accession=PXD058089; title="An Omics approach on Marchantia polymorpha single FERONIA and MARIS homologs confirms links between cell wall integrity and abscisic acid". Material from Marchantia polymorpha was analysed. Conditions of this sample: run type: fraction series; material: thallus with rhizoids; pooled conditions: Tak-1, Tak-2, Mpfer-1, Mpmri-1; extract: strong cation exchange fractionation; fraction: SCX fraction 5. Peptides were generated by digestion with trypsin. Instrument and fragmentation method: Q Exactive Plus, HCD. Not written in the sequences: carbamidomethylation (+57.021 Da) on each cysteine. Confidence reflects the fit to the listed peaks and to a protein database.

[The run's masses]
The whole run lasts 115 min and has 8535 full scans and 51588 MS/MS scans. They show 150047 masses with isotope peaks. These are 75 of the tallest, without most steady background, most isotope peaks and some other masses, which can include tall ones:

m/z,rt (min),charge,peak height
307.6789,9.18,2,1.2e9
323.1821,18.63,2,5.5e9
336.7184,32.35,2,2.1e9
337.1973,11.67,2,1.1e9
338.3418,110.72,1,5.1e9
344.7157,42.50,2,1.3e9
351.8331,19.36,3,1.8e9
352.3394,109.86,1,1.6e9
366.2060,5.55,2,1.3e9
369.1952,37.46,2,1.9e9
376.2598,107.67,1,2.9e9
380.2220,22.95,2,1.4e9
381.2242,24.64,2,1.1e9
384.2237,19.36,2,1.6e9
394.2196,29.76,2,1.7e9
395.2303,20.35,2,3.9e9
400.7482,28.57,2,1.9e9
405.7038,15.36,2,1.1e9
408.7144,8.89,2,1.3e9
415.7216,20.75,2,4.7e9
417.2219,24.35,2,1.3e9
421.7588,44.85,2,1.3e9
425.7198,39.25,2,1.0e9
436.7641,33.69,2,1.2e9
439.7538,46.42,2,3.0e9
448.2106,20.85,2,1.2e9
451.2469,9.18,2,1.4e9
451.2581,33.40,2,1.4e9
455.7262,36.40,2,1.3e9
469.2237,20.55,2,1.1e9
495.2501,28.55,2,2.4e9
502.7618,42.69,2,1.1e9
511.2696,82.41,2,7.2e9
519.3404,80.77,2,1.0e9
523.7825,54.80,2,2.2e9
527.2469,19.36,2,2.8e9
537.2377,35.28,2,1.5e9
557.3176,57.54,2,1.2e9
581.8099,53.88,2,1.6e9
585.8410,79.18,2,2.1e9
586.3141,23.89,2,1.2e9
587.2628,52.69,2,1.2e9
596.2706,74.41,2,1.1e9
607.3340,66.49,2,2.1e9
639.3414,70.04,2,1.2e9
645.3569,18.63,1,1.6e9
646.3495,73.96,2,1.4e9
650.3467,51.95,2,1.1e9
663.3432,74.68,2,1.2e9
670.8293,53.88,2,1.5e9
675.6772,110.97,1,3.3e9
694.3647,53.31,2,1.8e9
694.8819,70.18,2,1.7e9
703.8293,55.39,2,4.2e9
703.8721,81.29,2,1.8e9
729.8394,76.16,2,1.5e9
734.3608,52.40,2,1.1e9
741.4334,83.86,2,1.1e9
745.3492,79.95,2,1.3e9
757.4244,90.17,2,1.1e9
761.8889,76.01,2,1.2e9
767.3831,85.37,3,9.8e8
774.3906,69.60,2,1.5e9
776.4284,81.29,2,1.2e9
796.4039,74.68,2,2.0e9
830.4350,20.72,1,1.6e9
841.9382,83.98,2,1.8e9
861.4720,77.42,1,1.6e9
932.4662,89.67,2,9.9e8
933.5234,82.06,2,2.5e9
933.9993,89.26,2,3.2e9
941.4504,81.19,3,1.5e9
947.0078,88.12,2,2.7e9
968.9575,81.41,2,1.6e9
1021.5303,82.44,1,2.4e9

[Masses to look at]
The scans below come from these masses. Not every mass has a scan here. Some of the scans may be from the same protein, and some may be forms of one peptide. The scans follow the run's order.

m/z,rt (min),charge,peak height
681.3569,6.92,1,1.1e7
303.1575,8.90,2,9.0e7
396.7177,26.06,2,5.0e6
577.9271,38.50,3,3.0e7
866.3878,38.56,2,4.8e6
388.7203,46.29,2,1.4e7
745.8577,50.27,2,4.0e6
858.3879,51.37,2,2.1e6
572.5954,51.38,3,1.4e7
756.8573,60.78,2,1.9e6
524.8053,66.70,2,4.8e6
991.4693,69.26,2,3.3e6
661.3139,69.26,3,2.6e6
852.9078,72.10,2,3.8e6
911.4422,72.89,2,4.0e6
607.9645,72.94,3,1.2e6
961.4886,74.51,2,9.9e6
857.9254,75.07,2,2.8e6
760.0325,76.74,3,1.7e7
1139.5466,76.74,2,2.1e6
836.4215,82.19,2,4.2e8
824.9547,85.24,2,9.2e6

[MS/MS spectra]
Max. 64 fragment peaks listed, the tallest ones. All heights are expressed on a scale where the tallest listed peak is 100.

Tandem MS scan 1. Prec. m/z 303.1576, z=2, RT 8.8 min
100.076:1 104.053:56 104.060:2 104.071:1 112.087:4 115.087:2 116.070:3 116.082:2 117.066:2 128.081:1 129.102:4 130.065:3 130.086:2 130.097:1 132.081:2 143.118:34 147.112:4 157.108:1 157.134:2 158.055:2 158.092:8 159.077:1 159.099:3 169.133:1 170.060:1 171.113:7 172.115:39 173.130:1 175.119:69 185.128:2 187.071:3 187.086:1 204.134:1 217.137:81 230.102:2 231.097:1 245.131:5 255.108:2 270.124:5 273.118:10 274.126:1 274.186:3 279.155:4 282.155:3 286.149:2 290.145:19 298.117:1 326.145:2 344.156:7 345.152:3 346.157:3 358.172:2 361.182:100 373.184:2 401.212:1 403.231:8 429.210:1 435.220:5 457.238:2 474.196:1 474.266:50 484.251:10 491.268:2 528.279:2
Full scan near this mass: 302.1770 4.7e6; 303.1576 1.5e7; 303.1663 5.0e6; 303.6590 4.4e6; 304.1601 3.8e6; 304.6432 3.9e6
Peak assignments: none
Best match: no peptide assigned

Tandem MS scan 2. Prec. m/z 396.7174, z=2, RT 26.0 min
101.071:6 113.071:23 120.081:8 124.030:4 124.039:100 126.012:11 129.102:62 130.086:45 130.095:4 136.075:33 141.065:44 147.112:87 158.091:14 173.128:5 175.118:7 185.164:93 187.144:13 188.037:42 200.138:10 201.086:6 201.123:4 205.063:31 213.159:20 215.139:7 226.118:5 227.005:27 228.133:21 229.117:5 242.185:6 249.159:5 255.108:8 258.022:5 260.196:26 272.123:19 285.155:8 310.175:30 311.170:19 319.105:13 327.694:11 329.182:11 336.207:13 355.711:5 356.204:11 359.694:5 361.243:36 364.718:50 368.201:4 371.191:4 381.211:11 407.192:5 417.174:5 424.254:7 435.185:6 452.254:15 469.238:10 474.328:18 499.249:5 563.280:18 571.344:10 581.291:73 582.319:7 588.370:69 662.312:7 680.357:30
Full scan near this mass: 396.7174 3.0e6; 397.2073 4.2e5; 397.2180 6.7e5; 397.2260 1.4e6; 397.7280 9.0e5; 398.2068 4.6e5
Peak assignments: y1-H2O (129.102) | y1-NH3 (130.086) | b2-CH4SO (141.065) | y1 (147.112) | b2 (205.063) | y2-H2O (242.185) | b3-CH4SO (255.108) | y2 (260.196) | int(NLT-H2O) (311.170) | b3 (319.105) | int(NLT) (329.182) | y6-NH3^2+ (359.694) | y3 (361.243) | precursor-CH4SO^2+ (364.718) | b5-CH4SO (469.238) | y4 (474.328) | y5-NH3 (571.344) | b6-CH4SO (582.319) | y5 (588.370)
Best match: GM(+15.99)NLTLK (confidence 0.99)

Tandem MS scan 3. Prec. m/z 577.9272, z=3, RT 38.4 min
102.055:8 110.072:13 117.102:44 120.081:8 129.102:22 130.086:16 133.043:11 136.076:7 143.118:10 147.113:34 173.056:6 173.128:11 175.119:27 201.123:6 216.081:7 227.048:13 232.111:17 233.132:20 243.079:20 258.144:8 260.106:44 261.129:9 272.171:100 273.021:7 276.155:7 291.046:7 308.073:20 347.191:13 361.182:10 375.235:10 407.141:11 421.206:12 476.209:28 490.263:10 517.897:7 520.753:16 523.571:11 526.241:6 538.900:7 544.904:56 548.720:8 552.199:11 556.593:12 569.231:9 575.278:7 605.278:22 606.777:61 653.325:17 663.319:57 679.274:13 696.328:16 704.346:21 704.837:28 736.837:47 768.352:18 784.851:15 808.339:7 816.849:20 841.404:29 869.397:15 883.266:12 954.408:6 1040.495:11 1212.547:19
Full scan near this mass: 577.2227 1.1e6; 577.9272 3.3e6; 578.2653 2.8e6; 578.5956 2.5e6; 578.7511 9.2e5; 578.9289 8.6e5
Peak assignments: immonium E (102.055) | immonium H (110.072) | y1-H2O (129.102) | y1-NH3 (130.086) | immonium C(cam) (133.043) | y1 (147.113) | int(GD) (173.056) | a2 (232.111) | int(M(+15.99)L-CO) (233.132) | y2-H2O (258.144) | b2 (260.106) | int(M(+15.99)L) (261.129) | y2 (276.155) | int(CM(+15.99)) (308.073) | y3 (347.191) | b3 (407.141) | y7^2+ (421.206) | y9^2+ (520.753) | y14^3+ (544.904) | precursor-CH4SO^3+ (556.593) | y5 (605.278) | y11^2+ (606.777) | y12^2+ (663.319) | y6 (704.346) | y13-CH4SO^2+ (704.837) | y13^2+ (736.837) | y14-CH4SO^2+ (784.851) | y14-NH3^2+ (808.339) | y14^2+ (816.849) | y7 (841.404) | y9 (1040.495) | y11 (1212.547)
Best match: VCM(+15.99)LGDAQHVEEAEK (confidence 0.99)

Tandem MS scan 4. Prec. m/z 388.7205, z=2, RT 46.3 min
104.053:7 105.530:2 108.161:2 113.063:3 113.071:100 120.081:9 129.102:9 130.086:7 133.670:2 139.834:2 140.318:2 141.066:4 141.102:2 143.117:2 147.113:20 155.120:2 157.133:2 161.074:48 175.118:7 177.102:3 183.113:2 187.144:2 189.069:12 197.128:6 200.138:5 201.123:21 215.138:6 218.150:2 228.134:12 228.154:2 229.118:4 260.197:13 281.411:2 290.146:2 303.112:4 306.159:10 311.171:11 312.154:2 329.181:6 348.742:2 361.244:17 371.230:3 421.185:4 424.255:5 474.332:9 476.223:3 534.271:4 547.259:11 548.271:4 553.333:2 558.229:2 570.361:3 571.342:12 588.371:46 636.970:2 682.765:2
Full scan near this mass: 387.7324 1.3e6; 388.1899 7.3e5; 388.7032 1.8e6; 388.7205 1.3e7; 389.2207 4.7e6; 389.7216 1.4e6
Compared with scan 2, this peptide measures about 15.99 Da lighter. Shared peaks include scan 2's y1, y2, y3, y4 and y5. Shifted by that mass: scan 2's b2 to 189.069, b3 to 303.112.
Peak assignments: immonium M (104.053) | y1-H2O (129.102) | y1-NH3 (130.086) | y1 (147.113) | a2 (161.074) | int(LT-CO) (187.144) | b2 (189.069) | int(LT-H2O) (197.128) | int(NL-CO) (200.138) | int(LT) (215.138) | int(NL) (228.134) | y2 (260.197) | b3 (303.112) | int(NLT-H2O) (311.171) | int(NLT) (329.181) | y3 (361.244) | y4 (474.332) | y5-H2O (570.361) | y5-NH3 (571.342) | y5 (588.371)
Best match: GMNLTLK (confidence 0.99)

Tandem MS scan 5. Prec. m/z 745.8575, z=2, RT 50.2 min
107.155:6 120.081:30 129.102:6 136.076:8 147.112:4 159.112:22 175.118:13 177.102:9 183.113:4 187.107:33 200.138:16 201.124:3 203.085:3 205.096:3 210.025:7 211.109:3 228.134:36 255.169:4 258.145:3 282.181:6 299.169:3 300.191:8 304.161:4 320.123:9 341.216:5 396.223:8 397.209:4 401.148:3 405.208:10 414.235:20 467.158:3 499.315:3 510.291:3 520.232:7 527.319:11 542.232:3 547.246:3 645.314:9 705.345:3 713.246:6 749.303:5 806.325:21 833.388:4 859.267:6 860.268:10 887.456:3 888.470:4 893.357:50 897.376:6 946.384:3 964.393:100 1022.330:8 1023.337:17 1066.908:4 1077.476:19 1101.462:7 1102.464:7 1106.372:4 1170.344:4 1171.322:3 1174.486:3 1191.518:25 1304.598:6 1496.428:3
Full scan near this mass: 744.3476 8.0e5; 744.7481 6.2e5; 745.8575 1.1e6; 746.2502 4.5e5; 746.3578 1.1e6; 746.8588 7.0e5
Peak assignments: a2 (159.112) | y1 (175.118) | b2 (187.107) | int(IN-CO) (200.138) | int(IN) (228.134) | b3-H2O (282.181) | int(NIA) (299.169) | b3 (300.191) | y2 (304.161) | int(INI) (341.216) | b4-H2O (396.223) | b4-NH3 (397.209) | y3 (405.208) | b4 (414.235) | b5-NH3 (510.291) | y4 (520.232) | b5 (527.319) | y6 (749.303) | y7 (806.325) | y8 (893.357) | y9-H2O (946.384) | y9 (964.393) | y10 (1077.476) | y11-NH3 (1174.486) | y11 (1191.518) | y12 (1304.598)
Best match: SVINIASGNDDTER (confidence 0.99)

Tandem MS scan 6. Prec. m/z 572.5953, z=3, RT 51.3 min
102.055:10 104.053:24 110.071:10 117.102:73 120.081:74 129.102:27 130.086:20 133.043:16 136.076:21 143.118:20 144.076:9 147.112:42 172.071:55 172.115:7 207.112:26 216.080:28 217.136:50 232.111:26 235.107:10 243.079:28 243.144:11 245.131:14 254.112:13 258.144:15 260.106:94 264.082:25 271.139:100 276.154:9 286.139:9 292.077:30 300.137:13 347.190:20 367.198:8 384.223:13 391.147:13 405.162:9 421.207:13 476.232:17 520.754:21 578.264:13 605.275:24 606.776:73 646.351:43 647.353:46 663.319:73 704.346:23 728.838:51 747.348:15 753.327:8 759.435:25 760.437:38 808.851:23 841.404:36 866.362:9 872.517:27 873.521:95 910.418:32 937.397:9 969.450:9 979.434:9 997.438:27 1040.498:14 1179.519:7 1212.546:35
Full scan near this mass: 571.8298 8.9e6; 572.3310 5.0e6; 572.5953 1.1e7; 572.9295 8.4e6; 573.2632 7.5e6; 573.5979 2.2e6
Compared with scan 3, the neutral mass is about 16.00 Da lighter. The peaks in common include scan 3's y6, y7, y7^2+, y9, y9^2+, y11, y11^2+ and y12^2+. Shifted by that mass, divided by the ion's charge: scan 3's b3 to 391.147, y13^2+ to 728.838, y14^2+ to 808.851.
Peak assignments: immonium E (102.055) | immonium M (104.053) | immonium H (110.071) | y1-H2O (129.102) | y1-NH3 (130.086) | immonium C(cam) (133.043) | y1 (147.112) | a2 (232.111) | y2-H2O (258.144) | b2 (260.106) | y2 (276.154) | int(LGD) (286.139) | y3 (347.190) | b3 (391.147) | int(CML) (405.162) | y7^2+ (421.207) | y4 (476.232) | y9^2+ (520.754) | y10^2+ (578.264) | y5 (605.275) | y11^2+ (606.776) | y12^2+ (663.319) | y6 (704.346) | y13^2+ (728.838) | y14^2+ (808.851) | y7 (841.404) | y8 (969.450) | y9 (1040.498) | y11 (1212.546)
Best match: VCMLGDAQHVEEAEK (confidence 0.99)
Another precursor seems to contribute: NGVLIGNQSLK (2+, m/z 571.83): b2 (172.071) | b3 (271.139) | b4 (384.223) | y6 (646.351) | y7 (759.435) | y8 (872.517)

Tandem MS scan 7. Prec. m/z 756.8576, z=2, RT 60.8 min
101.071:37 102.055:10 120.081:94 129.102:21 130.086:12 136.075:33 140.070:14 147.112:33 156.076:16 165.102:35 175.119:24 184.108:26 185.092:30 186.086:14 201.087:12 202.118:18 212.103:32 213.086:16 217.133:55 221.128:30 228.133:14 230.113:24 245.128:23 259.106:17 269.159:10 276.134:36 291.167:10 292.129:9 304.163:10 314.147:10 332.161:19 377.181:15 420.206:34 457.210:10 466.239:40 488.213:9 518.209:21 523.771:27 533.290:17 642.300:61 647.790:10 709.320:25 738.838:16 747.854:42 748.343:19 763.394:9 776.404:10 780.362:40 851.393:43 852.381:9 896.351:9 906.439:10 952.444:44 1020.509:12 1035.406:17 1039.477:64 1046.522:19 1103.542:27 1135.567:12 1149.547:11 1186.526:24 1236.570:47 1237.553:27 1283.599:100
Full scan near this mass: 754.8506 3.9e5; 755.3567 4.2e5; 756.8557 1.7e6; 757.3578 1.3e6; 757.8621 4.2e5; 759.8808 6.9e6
Peak assignments: a1 (101.071) | immonium F (120.081) | immonium Y (136.075) | y1 (175.119) | a2 (202.118) | b2-H2O (212.103) | b2-NH3 (213.086) | int(PF-CO) (217.133) | b2 (230.113) | int(PF) (245.128) | int(AGY) (292.129) | int(PFS-H2O) (314.147) | int(PFS) (332.161) | b4-NH3 (457.210) | y4 (466.239) | y12^2+ (642.300) | y6 (709.320) | precursor-H2O^2+ (747.854) | precursor-NH3^2+ (748.343) | y7 (780.362) | y8 (851.393) | y9 (952.444) | y10 (1039.477) | y12 (1283.599)
Best match: QTPFSTAAQDAGYR (confidence 0.99)

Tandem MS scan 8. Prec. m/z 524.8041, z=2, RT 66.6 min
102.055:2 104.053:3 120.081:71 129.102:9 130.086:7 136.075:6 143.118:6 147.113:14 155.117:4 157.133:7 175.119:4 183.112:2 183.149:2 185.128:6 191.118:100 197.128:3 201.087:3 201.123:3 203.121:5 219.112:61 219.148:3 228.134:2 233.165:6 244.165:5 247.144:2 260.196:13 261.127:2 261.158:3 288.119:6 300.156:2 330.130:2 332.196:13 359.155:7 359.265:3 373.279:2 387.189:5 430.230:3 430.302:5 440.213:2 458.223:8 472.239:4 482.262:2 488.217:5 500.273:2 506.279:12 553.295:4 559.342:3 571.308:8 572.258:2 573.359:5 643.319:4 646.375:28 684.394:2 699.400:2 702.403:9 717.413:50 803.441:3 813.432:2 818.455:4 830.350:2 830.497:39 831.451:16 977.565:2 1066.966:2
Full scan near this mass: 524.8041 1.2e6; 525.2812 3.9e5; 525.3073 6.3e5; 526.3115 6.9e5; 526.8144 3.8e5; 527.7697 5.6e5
Peak assignments: immonium E (102.055) | immonium F (120.081) | y1-H2O (129.102) | y1-NH3 (130.086) | y1 (147.113) | int(LA-CO) (157.133) | int(LA) (185.128) | a2 (191.118) | int(EA) (201.087) | b2 (219.112) | int(FL-CO) (233.165) | y2 (260.196) | int(FL) (261.158) | int(ASE) (288.119) | int(EAV) (300.156) | b3 (332.196) | int(ASEA) (359.155) | y3 (359.265) | int(SEAV) (387.189) | y4 (430.302) | y5 (559.342) | y6 (646.375) | y7-H2O (699.400) | y7 (717.413) | y8 (830.497) | y9 (977.565)
Best match: AFLASEAVIK (confidence 0.99)

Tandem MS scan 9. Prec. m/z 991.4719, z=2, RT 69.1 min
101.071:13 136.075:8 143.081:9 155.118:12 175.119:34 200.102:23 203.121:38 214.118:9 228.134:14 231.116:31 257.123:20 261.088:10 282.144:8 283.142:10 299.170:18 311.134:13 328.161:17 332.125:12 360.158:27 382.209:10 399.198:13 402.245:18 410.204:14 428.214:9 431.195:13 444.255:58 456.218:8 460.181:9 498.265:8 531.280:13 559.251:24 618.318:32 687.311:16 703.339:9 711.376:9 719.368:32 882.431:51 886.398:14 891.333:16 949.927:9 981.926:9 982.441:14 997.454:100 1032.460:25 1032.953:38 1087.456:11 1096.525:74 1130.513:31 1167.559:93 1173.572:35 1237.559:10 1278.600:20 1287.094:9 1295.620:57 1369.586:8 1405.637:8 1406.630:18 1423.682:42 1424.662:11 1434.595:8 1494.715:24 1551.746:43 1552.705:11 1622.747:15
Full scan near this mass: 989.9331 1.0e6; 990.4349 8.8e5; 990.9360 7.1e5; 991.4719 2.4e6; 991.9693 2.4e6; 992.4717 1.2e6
Peak assignments: immonium Q (101.071) | immonium Y (136.075) | y1 (175.119) | int(AQ) (200.102) | a2 (203.121) | int(NI) (228.134) | b2 (231.116) | int(QQ) (257.123) | int(ME) (261.088) | int(QAV) (299.170) | int(AQQ) (328.161) | int(MEA) (332.125) | b3 (360.158) | int(AQQA) (399.198) | y3 (402.245) | b4 (431.195) | b6 (559.251) | y5 (618.318) | b7 (687.311) | y12-H2O^2+ (703.339) | y6 (719.368) | y7 (882.431) | b9 (886.398) | y8 (997.454) | y9 (1096.525) | y10 (1167.559) | y11-NH3 (1278.600) | y11 (1295.620) | y12 (1423.682) | y13 (1494.715) | y14 (1551.746)
Best match: VMEAGAQQAVDYTSENIR (confidence 0.99)

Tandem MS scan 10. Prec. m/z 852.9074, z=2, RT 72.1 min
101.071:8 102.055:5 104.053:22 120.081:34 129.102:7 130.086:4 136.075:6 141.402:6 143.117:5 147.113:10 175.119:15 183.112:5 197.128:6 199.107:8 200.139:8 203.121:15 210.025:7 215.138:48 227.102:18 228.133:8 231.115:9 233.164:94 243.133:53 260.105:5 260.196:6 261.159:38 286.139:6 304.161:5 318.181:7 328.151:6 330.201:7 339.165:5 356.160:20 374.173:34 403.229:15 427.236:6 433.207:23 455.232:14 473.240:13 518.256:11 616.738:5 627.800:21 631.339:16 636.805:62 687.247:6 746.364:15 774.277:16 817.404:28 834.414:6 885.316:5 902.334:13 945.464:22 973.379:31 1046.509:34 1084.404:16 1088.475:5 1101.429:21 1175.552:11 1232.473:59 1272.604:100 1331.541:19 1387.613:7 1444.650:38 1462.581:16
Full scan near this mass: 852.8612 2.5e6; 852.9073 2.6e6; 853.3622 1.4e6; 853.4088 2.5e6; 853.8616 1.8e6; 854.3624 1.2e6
Peak assignments: immonium Q (101.071) | immonium E (102.055) | immonium F (120.081) | y1 (175.119) | int(PE-CO) (199.107) | int(PE) (227.102) | a2 (233.164) | b2 (261.159) | int(IGD) (286.139) | y2 (304.161) | b3 (318.181) | int(PET) (328.151) | y3 (403.229) | b4 (433.207) | y4 (518.256) | y11-H2O^2+ (627.800) | y5 (631.339) | y11^2+ (636.805) | y6 (746.364) | y7 (817.404) | y8 (945.464) | y9 (1046.509) | y10 (1175.552) | y11 (1272.604) | y13 (1444.650)
Best match: FIGDPETQADIDVER (confidence 0.99)

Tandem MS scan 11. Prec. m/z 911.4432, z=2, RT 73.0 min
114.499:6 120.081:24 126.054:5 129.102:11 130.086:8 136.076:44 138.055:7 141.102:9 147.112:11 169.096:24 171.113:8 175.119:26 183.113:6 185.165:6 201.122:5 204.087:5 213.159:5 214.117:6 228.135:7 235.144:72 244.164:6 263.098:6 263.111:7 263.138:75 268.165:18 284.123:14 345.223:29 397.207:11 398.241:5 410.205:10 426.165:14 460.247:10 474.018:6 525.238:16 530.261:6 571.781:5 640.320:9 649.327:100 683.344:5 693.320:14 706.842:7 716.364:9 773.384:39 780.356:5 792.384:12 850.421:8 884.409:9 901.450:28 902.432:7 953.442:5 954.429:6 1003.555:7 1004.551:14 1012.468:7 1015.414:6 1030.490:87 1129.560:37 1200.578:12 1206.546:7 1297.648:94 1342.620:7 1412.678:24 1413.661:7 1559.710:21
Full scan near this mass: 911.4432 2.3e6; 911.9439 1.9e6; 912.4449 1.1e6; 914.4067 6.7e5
Peak assignments: immonium F (120.081) | immonium Y (136.076) | int(PA-CO) (141.102) | int(PA) (169.096) | int(AV) (171.113) | y1 (175.119) | a2 (235.144) | b2 (263.138) | int(PAV) (268.165) | int(DPA) (284.123) | y3 (345.223) | int(PAVE) (397.207) | b3 (410.205) | int(YFD) (426.165) | y4 (460.247) | b4 (525.238) | y12-H2O^2+ (640.320) | y12^2+ (649.327) | b6 (693.320) | y13^2+ (706.842) | y6 (716.364) | y7 (773.384) | b7 (792.384) | y8-NH3 (884.409) | y8 (901.450) | precursor-H2O^2+ (902.432) | y9-H2O (1012.468) | y9 (1030.490) | y10 (1129.560) | y11 (1200.578) | y12 (1297.648) | y13 (1412.678)
Best match: VYFDPAVEQGQQDGLR (confidence 0.99)

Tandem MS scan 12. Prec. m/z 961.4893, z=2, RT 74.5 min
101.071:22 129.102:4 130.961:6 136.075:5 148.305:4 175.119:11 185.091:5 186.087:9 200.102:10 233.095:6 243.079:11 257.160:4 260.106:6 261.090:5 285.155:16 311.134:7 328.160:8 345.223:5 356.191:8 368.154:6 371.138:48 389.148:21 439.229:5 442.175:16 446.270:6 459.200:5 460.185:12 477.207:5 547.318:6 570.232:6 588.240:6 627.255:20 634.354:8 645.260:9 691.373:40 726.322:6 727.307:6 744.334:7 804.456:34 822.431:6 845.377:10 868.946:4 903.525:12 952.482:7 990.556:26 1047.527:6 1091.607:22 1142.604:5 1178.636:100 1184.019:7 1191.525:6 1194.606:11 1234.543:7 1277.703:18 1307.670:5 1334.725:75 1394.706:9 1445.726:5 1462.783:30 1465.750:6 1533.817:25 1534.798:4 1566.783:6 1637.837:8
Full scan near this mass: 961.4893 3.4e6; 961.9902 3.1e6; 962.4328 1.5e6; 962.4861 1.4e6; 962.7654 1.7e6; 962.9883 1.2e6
Peak assignments: immonium Q (101.071) | y1 (175.119) | int(QG) (186.087) | int(QA) (200.102) | a2 (233.095) | b2-H2O (243.079) | int(MQ) (260.106) | b2 (261.090) | int(QGV) (285.155) | int(QAQ) (328.160) | y3 (345.223) | int(AQGV) (356.191) | b3-H2O (371.138) | b3 (389.148) | b4-H2O (442.175) | y4 (446.270) | int(MQAQ) (459.200) | b4 (460.185) | y5 (547.318) | b5-H2O (570.232) | b5 (588.240) | b6-H2O (627.255) | y6 (634.354) | b6 (645.260) | y7 (691.373) | b7-H2O (726.322) | b7-NH3 (727.307) | b7 (744.334) | y8 (804.456) | y17-H2O^2+ (822.431) | y9 (903.525) | precursor-H2O^2+ (952.482) | y10 (990.556) | y11 (1091.607) | y12 (1178.636) | y13 (1277.703) | y14 (1334.725) | y15 (1462.783) | y16 (1533.817)
Best match: EMQAQGVSTSVLGSTTGIR (confidence 0.99)

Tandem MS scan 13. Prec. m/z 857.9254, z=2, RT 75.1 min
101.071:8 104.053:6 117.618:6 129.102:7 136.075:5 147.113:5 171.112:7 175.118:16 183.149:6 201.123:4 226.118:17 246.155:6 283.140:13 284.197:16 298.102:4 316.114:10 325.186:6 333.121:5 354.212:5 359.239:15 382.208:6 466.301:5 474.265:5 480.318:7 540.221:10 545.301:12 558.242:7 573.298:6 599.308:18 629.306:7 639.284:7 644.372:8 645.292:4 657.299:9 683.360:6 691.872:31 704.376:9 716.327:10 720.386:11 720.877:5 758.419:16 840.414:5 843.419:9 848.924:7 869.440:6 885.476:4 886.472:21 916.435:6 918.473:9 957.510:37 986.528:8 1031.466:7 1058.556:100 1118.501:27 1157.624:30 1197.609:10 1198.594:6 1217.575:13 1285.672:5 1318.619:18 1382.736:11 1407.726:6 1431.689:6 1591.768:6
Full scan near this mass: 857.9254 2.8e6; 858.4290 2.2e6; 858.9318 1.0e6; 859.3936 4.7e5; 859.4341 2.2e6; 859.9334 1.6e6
Peak assignments: immonium Q (101.071) | immonium M (104.053) | y1 (175.118) | int(VT) (201.123) | int(PQ) (226.118) | y2 (246.155) | int(GPQ) (283.140) | int(PQV) (325.186) | b4 (333.121) | y3 (359.239) | int(GPQV) (382.208) | y4 (474.265) | b6-H2O (540.221) | y5 (545.301) | a7 (629.306) | b7-H2O (639.284) | y6 (644.372) | b7 (657.299) | y13-NH3^2+ (683.360) | y13^2+ (691.872) | y14^2+ (720.386) | y7 (758.419) | precursor-H2O^2+ (848.924) | y8-NH3 (869.440) | y8 (886.472) | y9 (957.510) | y10 (1058.556) | y11 (1157.624) | y12 (1285.672) | y13 (1382.736)
Best match: SGMGPQVTAQNVADLAR (confidence 0.90)
Another precursor seems to contribute: VAILTVSDTVASGGGPDR (2+, m/z 857.95): b2 (171.112) | b3 (284.197) | y7 (645.292) | y8 (716.327) | y11 (1031.466) | y12 (1118.501) | y13 (1217.575) | y14 (1318.619)

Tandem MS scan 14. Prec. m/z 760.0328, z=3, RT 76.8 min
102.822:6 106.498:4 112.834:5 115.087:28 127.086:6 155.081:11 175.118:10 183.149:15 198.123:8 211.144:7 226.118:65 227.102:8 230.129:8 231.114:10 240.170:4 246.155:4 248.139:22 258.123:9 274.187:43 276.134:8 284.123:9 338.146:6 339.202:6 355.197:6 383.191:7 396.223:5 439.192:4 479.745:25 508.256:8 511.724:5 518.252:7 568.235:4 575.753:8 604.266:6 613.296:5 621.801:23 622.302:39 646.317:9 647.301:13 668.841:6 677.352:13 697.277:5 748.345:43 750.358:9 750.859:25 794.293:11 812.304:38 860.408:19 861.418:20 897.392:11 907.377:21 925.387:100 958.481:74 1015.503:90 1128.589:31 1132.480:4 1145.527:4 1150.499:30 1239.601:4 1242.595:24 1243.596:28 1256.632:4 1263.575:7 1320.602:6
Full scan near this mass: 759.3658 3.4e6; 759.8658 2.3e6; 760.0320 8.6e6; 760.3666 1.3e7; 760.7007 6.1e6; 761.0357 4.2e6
Peak assignments: int(GP-CO) (127.086) | int(GP) (155.081) | y1 (175.118) | int(LP-CO) (183.149) | int(PQ-CO) (198.123) | int(LP) (211.144) | int(PQ) (226.118) | y2 (274.187) | b3 (338.146) | int(LPQ) (339.202) | int(PQIG) (396.223) | b4 (439.192) | y8^2+ (479.745) | y9^2+ (508.256) | b9^2+ (511.724) | y4 (518.252) | b5 (568.235) | b10^2+ (575.753) | y5 (647.301) | y12-NH3^2+ (668.841) | y12^2+ (677.352) | b6 (697.277) | y6 (748.345) | b7-H2O (794.293) | b7 (812.304) | a8 (897.392) | b8-H2O (907.377) | b8 (925.387) | y8 (958.481) | y9 (1015.503) | y10 (1128.589) | b10-H2O (1132.480) | b10 (1150.499) | b11 (1263.575) | b12 (1320.602)
Best match: EAHTEEDLPQIGPITEEDVR (confidence 0.99)

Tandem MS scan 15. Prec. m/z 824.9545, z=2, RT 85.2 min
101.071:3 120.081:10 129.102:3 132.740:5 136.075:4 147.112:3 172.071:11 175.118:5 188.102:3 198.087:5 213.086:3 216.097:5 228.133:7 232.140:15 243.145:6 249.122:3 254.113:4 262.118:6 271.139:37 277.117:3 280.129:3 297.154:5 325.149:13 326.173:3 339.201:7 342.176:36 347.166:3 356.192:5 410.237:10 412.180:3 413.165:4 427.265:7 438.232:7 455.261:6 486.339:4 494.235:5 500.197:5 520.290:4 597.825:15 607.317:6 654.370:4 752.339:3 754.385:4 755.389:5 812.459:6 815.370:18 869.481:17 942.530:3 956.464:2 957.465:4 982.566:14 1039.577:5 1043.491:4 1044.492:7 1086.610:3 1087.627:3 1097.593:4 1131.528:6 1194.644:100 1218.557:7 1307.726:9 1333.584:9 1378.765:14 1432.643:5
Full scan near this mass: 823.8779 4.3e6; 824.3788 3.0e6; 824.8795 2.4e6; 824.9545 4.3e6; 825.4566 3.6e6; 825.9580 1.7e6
Peak assignments: b2 (172.071) | y1 (175.118) | int(PD) (213.086) | int(GVA) (228.133) | a3 (243.145) | b3-NH3 (254.113) | b3 (271.139) | b4-NH3 (325.149) | int(LPD) (326.173) | b4 (342.176) | a5 (427.265) | b5-NH3 (438.232) | b5 (455.261) | y4 (486.339) | y11^2+ (597.825) | y12^2+ (654.370) | y7 (812.459) | y8 (869.481) | y9 (982.566) | y10 (1097.593) | y11 (1194.644) | y12 (1307.726) | y13 (1378.765)
Best match: NGVALPDLGPNDVLVR (confidence 0.99)
Another precursor seems to contribute: QSVDSSSMAFLFDGR (2+, m/z 823.88): b2 (216.097) | y2 (232.140) | y3 (347.166) | y4 (494.235) | y5 (607.317) | y6 (754.385) | y8 (956.464) | y9 (1043.491)

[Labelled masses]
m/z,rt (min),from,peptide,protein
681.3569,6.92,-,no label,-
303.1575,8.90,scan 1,no label,-
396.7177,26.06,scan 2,GM(+15.99)NLTLK,DNA-directed RNA polymerase subunit (A0AAF6BPM0)
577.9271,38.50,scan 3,VCM(+15.99)LGDAQHVEEAEK,Ribosomal protein (A0A176W390)
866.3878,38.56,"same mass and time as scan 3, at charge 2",VCM(+15.99)LGDAQHVEEAEK,Ribosomal protein (A0A176W390)
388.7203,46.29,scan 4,GMNLTLK,DNA-directed RNA polymerase subunit (A0AAF6BPM0)
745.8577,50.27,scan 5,SVINIASGNDDTER,DNA-directed RNA polymerase subunit (A0AAF6BPM0)
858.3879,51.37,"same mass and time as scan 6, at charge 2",VCMLGDAQHVEEAEK,Ribosomal protein (A0A176W390)
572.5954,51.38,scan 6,VCMLGDAQHVEEAEK,Ribosomal protein (A0A176W390)
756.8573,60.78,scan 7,QTPFSTAAQDAGYR,Protein phosphatase (A0A176WS36)
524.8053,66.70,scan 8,AFLASEAVIK,Ribosomal protein (A0A176W390)
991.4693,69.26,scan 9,VMEAGAQQAVDYTSENIR,Enoyl reductase (ER) domain-containing protein (A0AAF6B2E1)
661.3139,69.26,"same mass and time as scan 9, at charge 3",VMEAGAQQAVDYTSENIR,Enoyl reductase (ER) domain-containing protein (A0AAF6B2E1)
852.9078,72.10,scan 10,FIGDPETQADIDVER,DNA-directed RNA polymerase subunit (A0AAF6BPM0)
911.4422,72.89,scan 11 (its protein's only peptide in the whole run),VYFDPAVEQGQQDGLR,Chitosanase (A0AAF6B8H3) (rests on one peptide)
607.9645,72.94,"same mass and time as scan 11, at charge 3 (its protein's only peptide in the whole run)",VYFDPAVEQGQQDGLR,Chitosanase (A0AAF6B8H3) (rests on one peptide)
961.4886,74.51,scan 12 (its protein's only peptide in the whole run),EMQAQGVSTSVLGSTTGIR,ADP-ribosylation factor (A0A2R6XI93) (rests on one peptide)
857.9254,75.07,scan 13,SGMGPQVTAQNVADLAR,Protein phosphatase (A0A176WS36)
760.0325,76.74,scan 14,EAHTEEDLPQIGPITEEDVR,AAA+ ATPase domain-containing protein (A0AAF6AXX9)
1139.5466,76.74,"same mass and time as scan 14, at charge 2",EAHTEEDLPQIGPITEEDVR,AAA+ ATPase domain-containing protein (A0AAF6AXX9)
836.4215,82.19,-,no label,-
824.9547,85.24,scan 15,NGVALPDLGPNDVLVR,Enoyl reductase (ER) domain-containing protein (A0AAF6B2E1)

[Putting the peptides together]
- Scans 2, 4, 5 and 10: 3 peptides of DNA-directed RNA polymerase subunit (Mp_6g07700, A0AAF6BPM0). These scans cover residues 249-262, 869-883 and 1295-1301 of its 1687 residues.
- Scans 3, 6 and 8: 2 peptides of Ribosomal protein (AXG93_1440s1070, A0A176W390). These scans cover residues 173-187 and 217-226 of its 325 residues.
- Scans 7 and 13: 2 peptides of Protein phosphatase (AXG93_1154s1080, A0A176WS36). These scans cover residues 546-562 and 571-584 of its 610 residues.
- Scans 9 and 15: 2 peptides of Enoyl reductase (ER) domain-containing protein (Mp_3g19030, A0AAF6B2E1). These scans cover residues 48-63 and 215-232 of its 365 residues.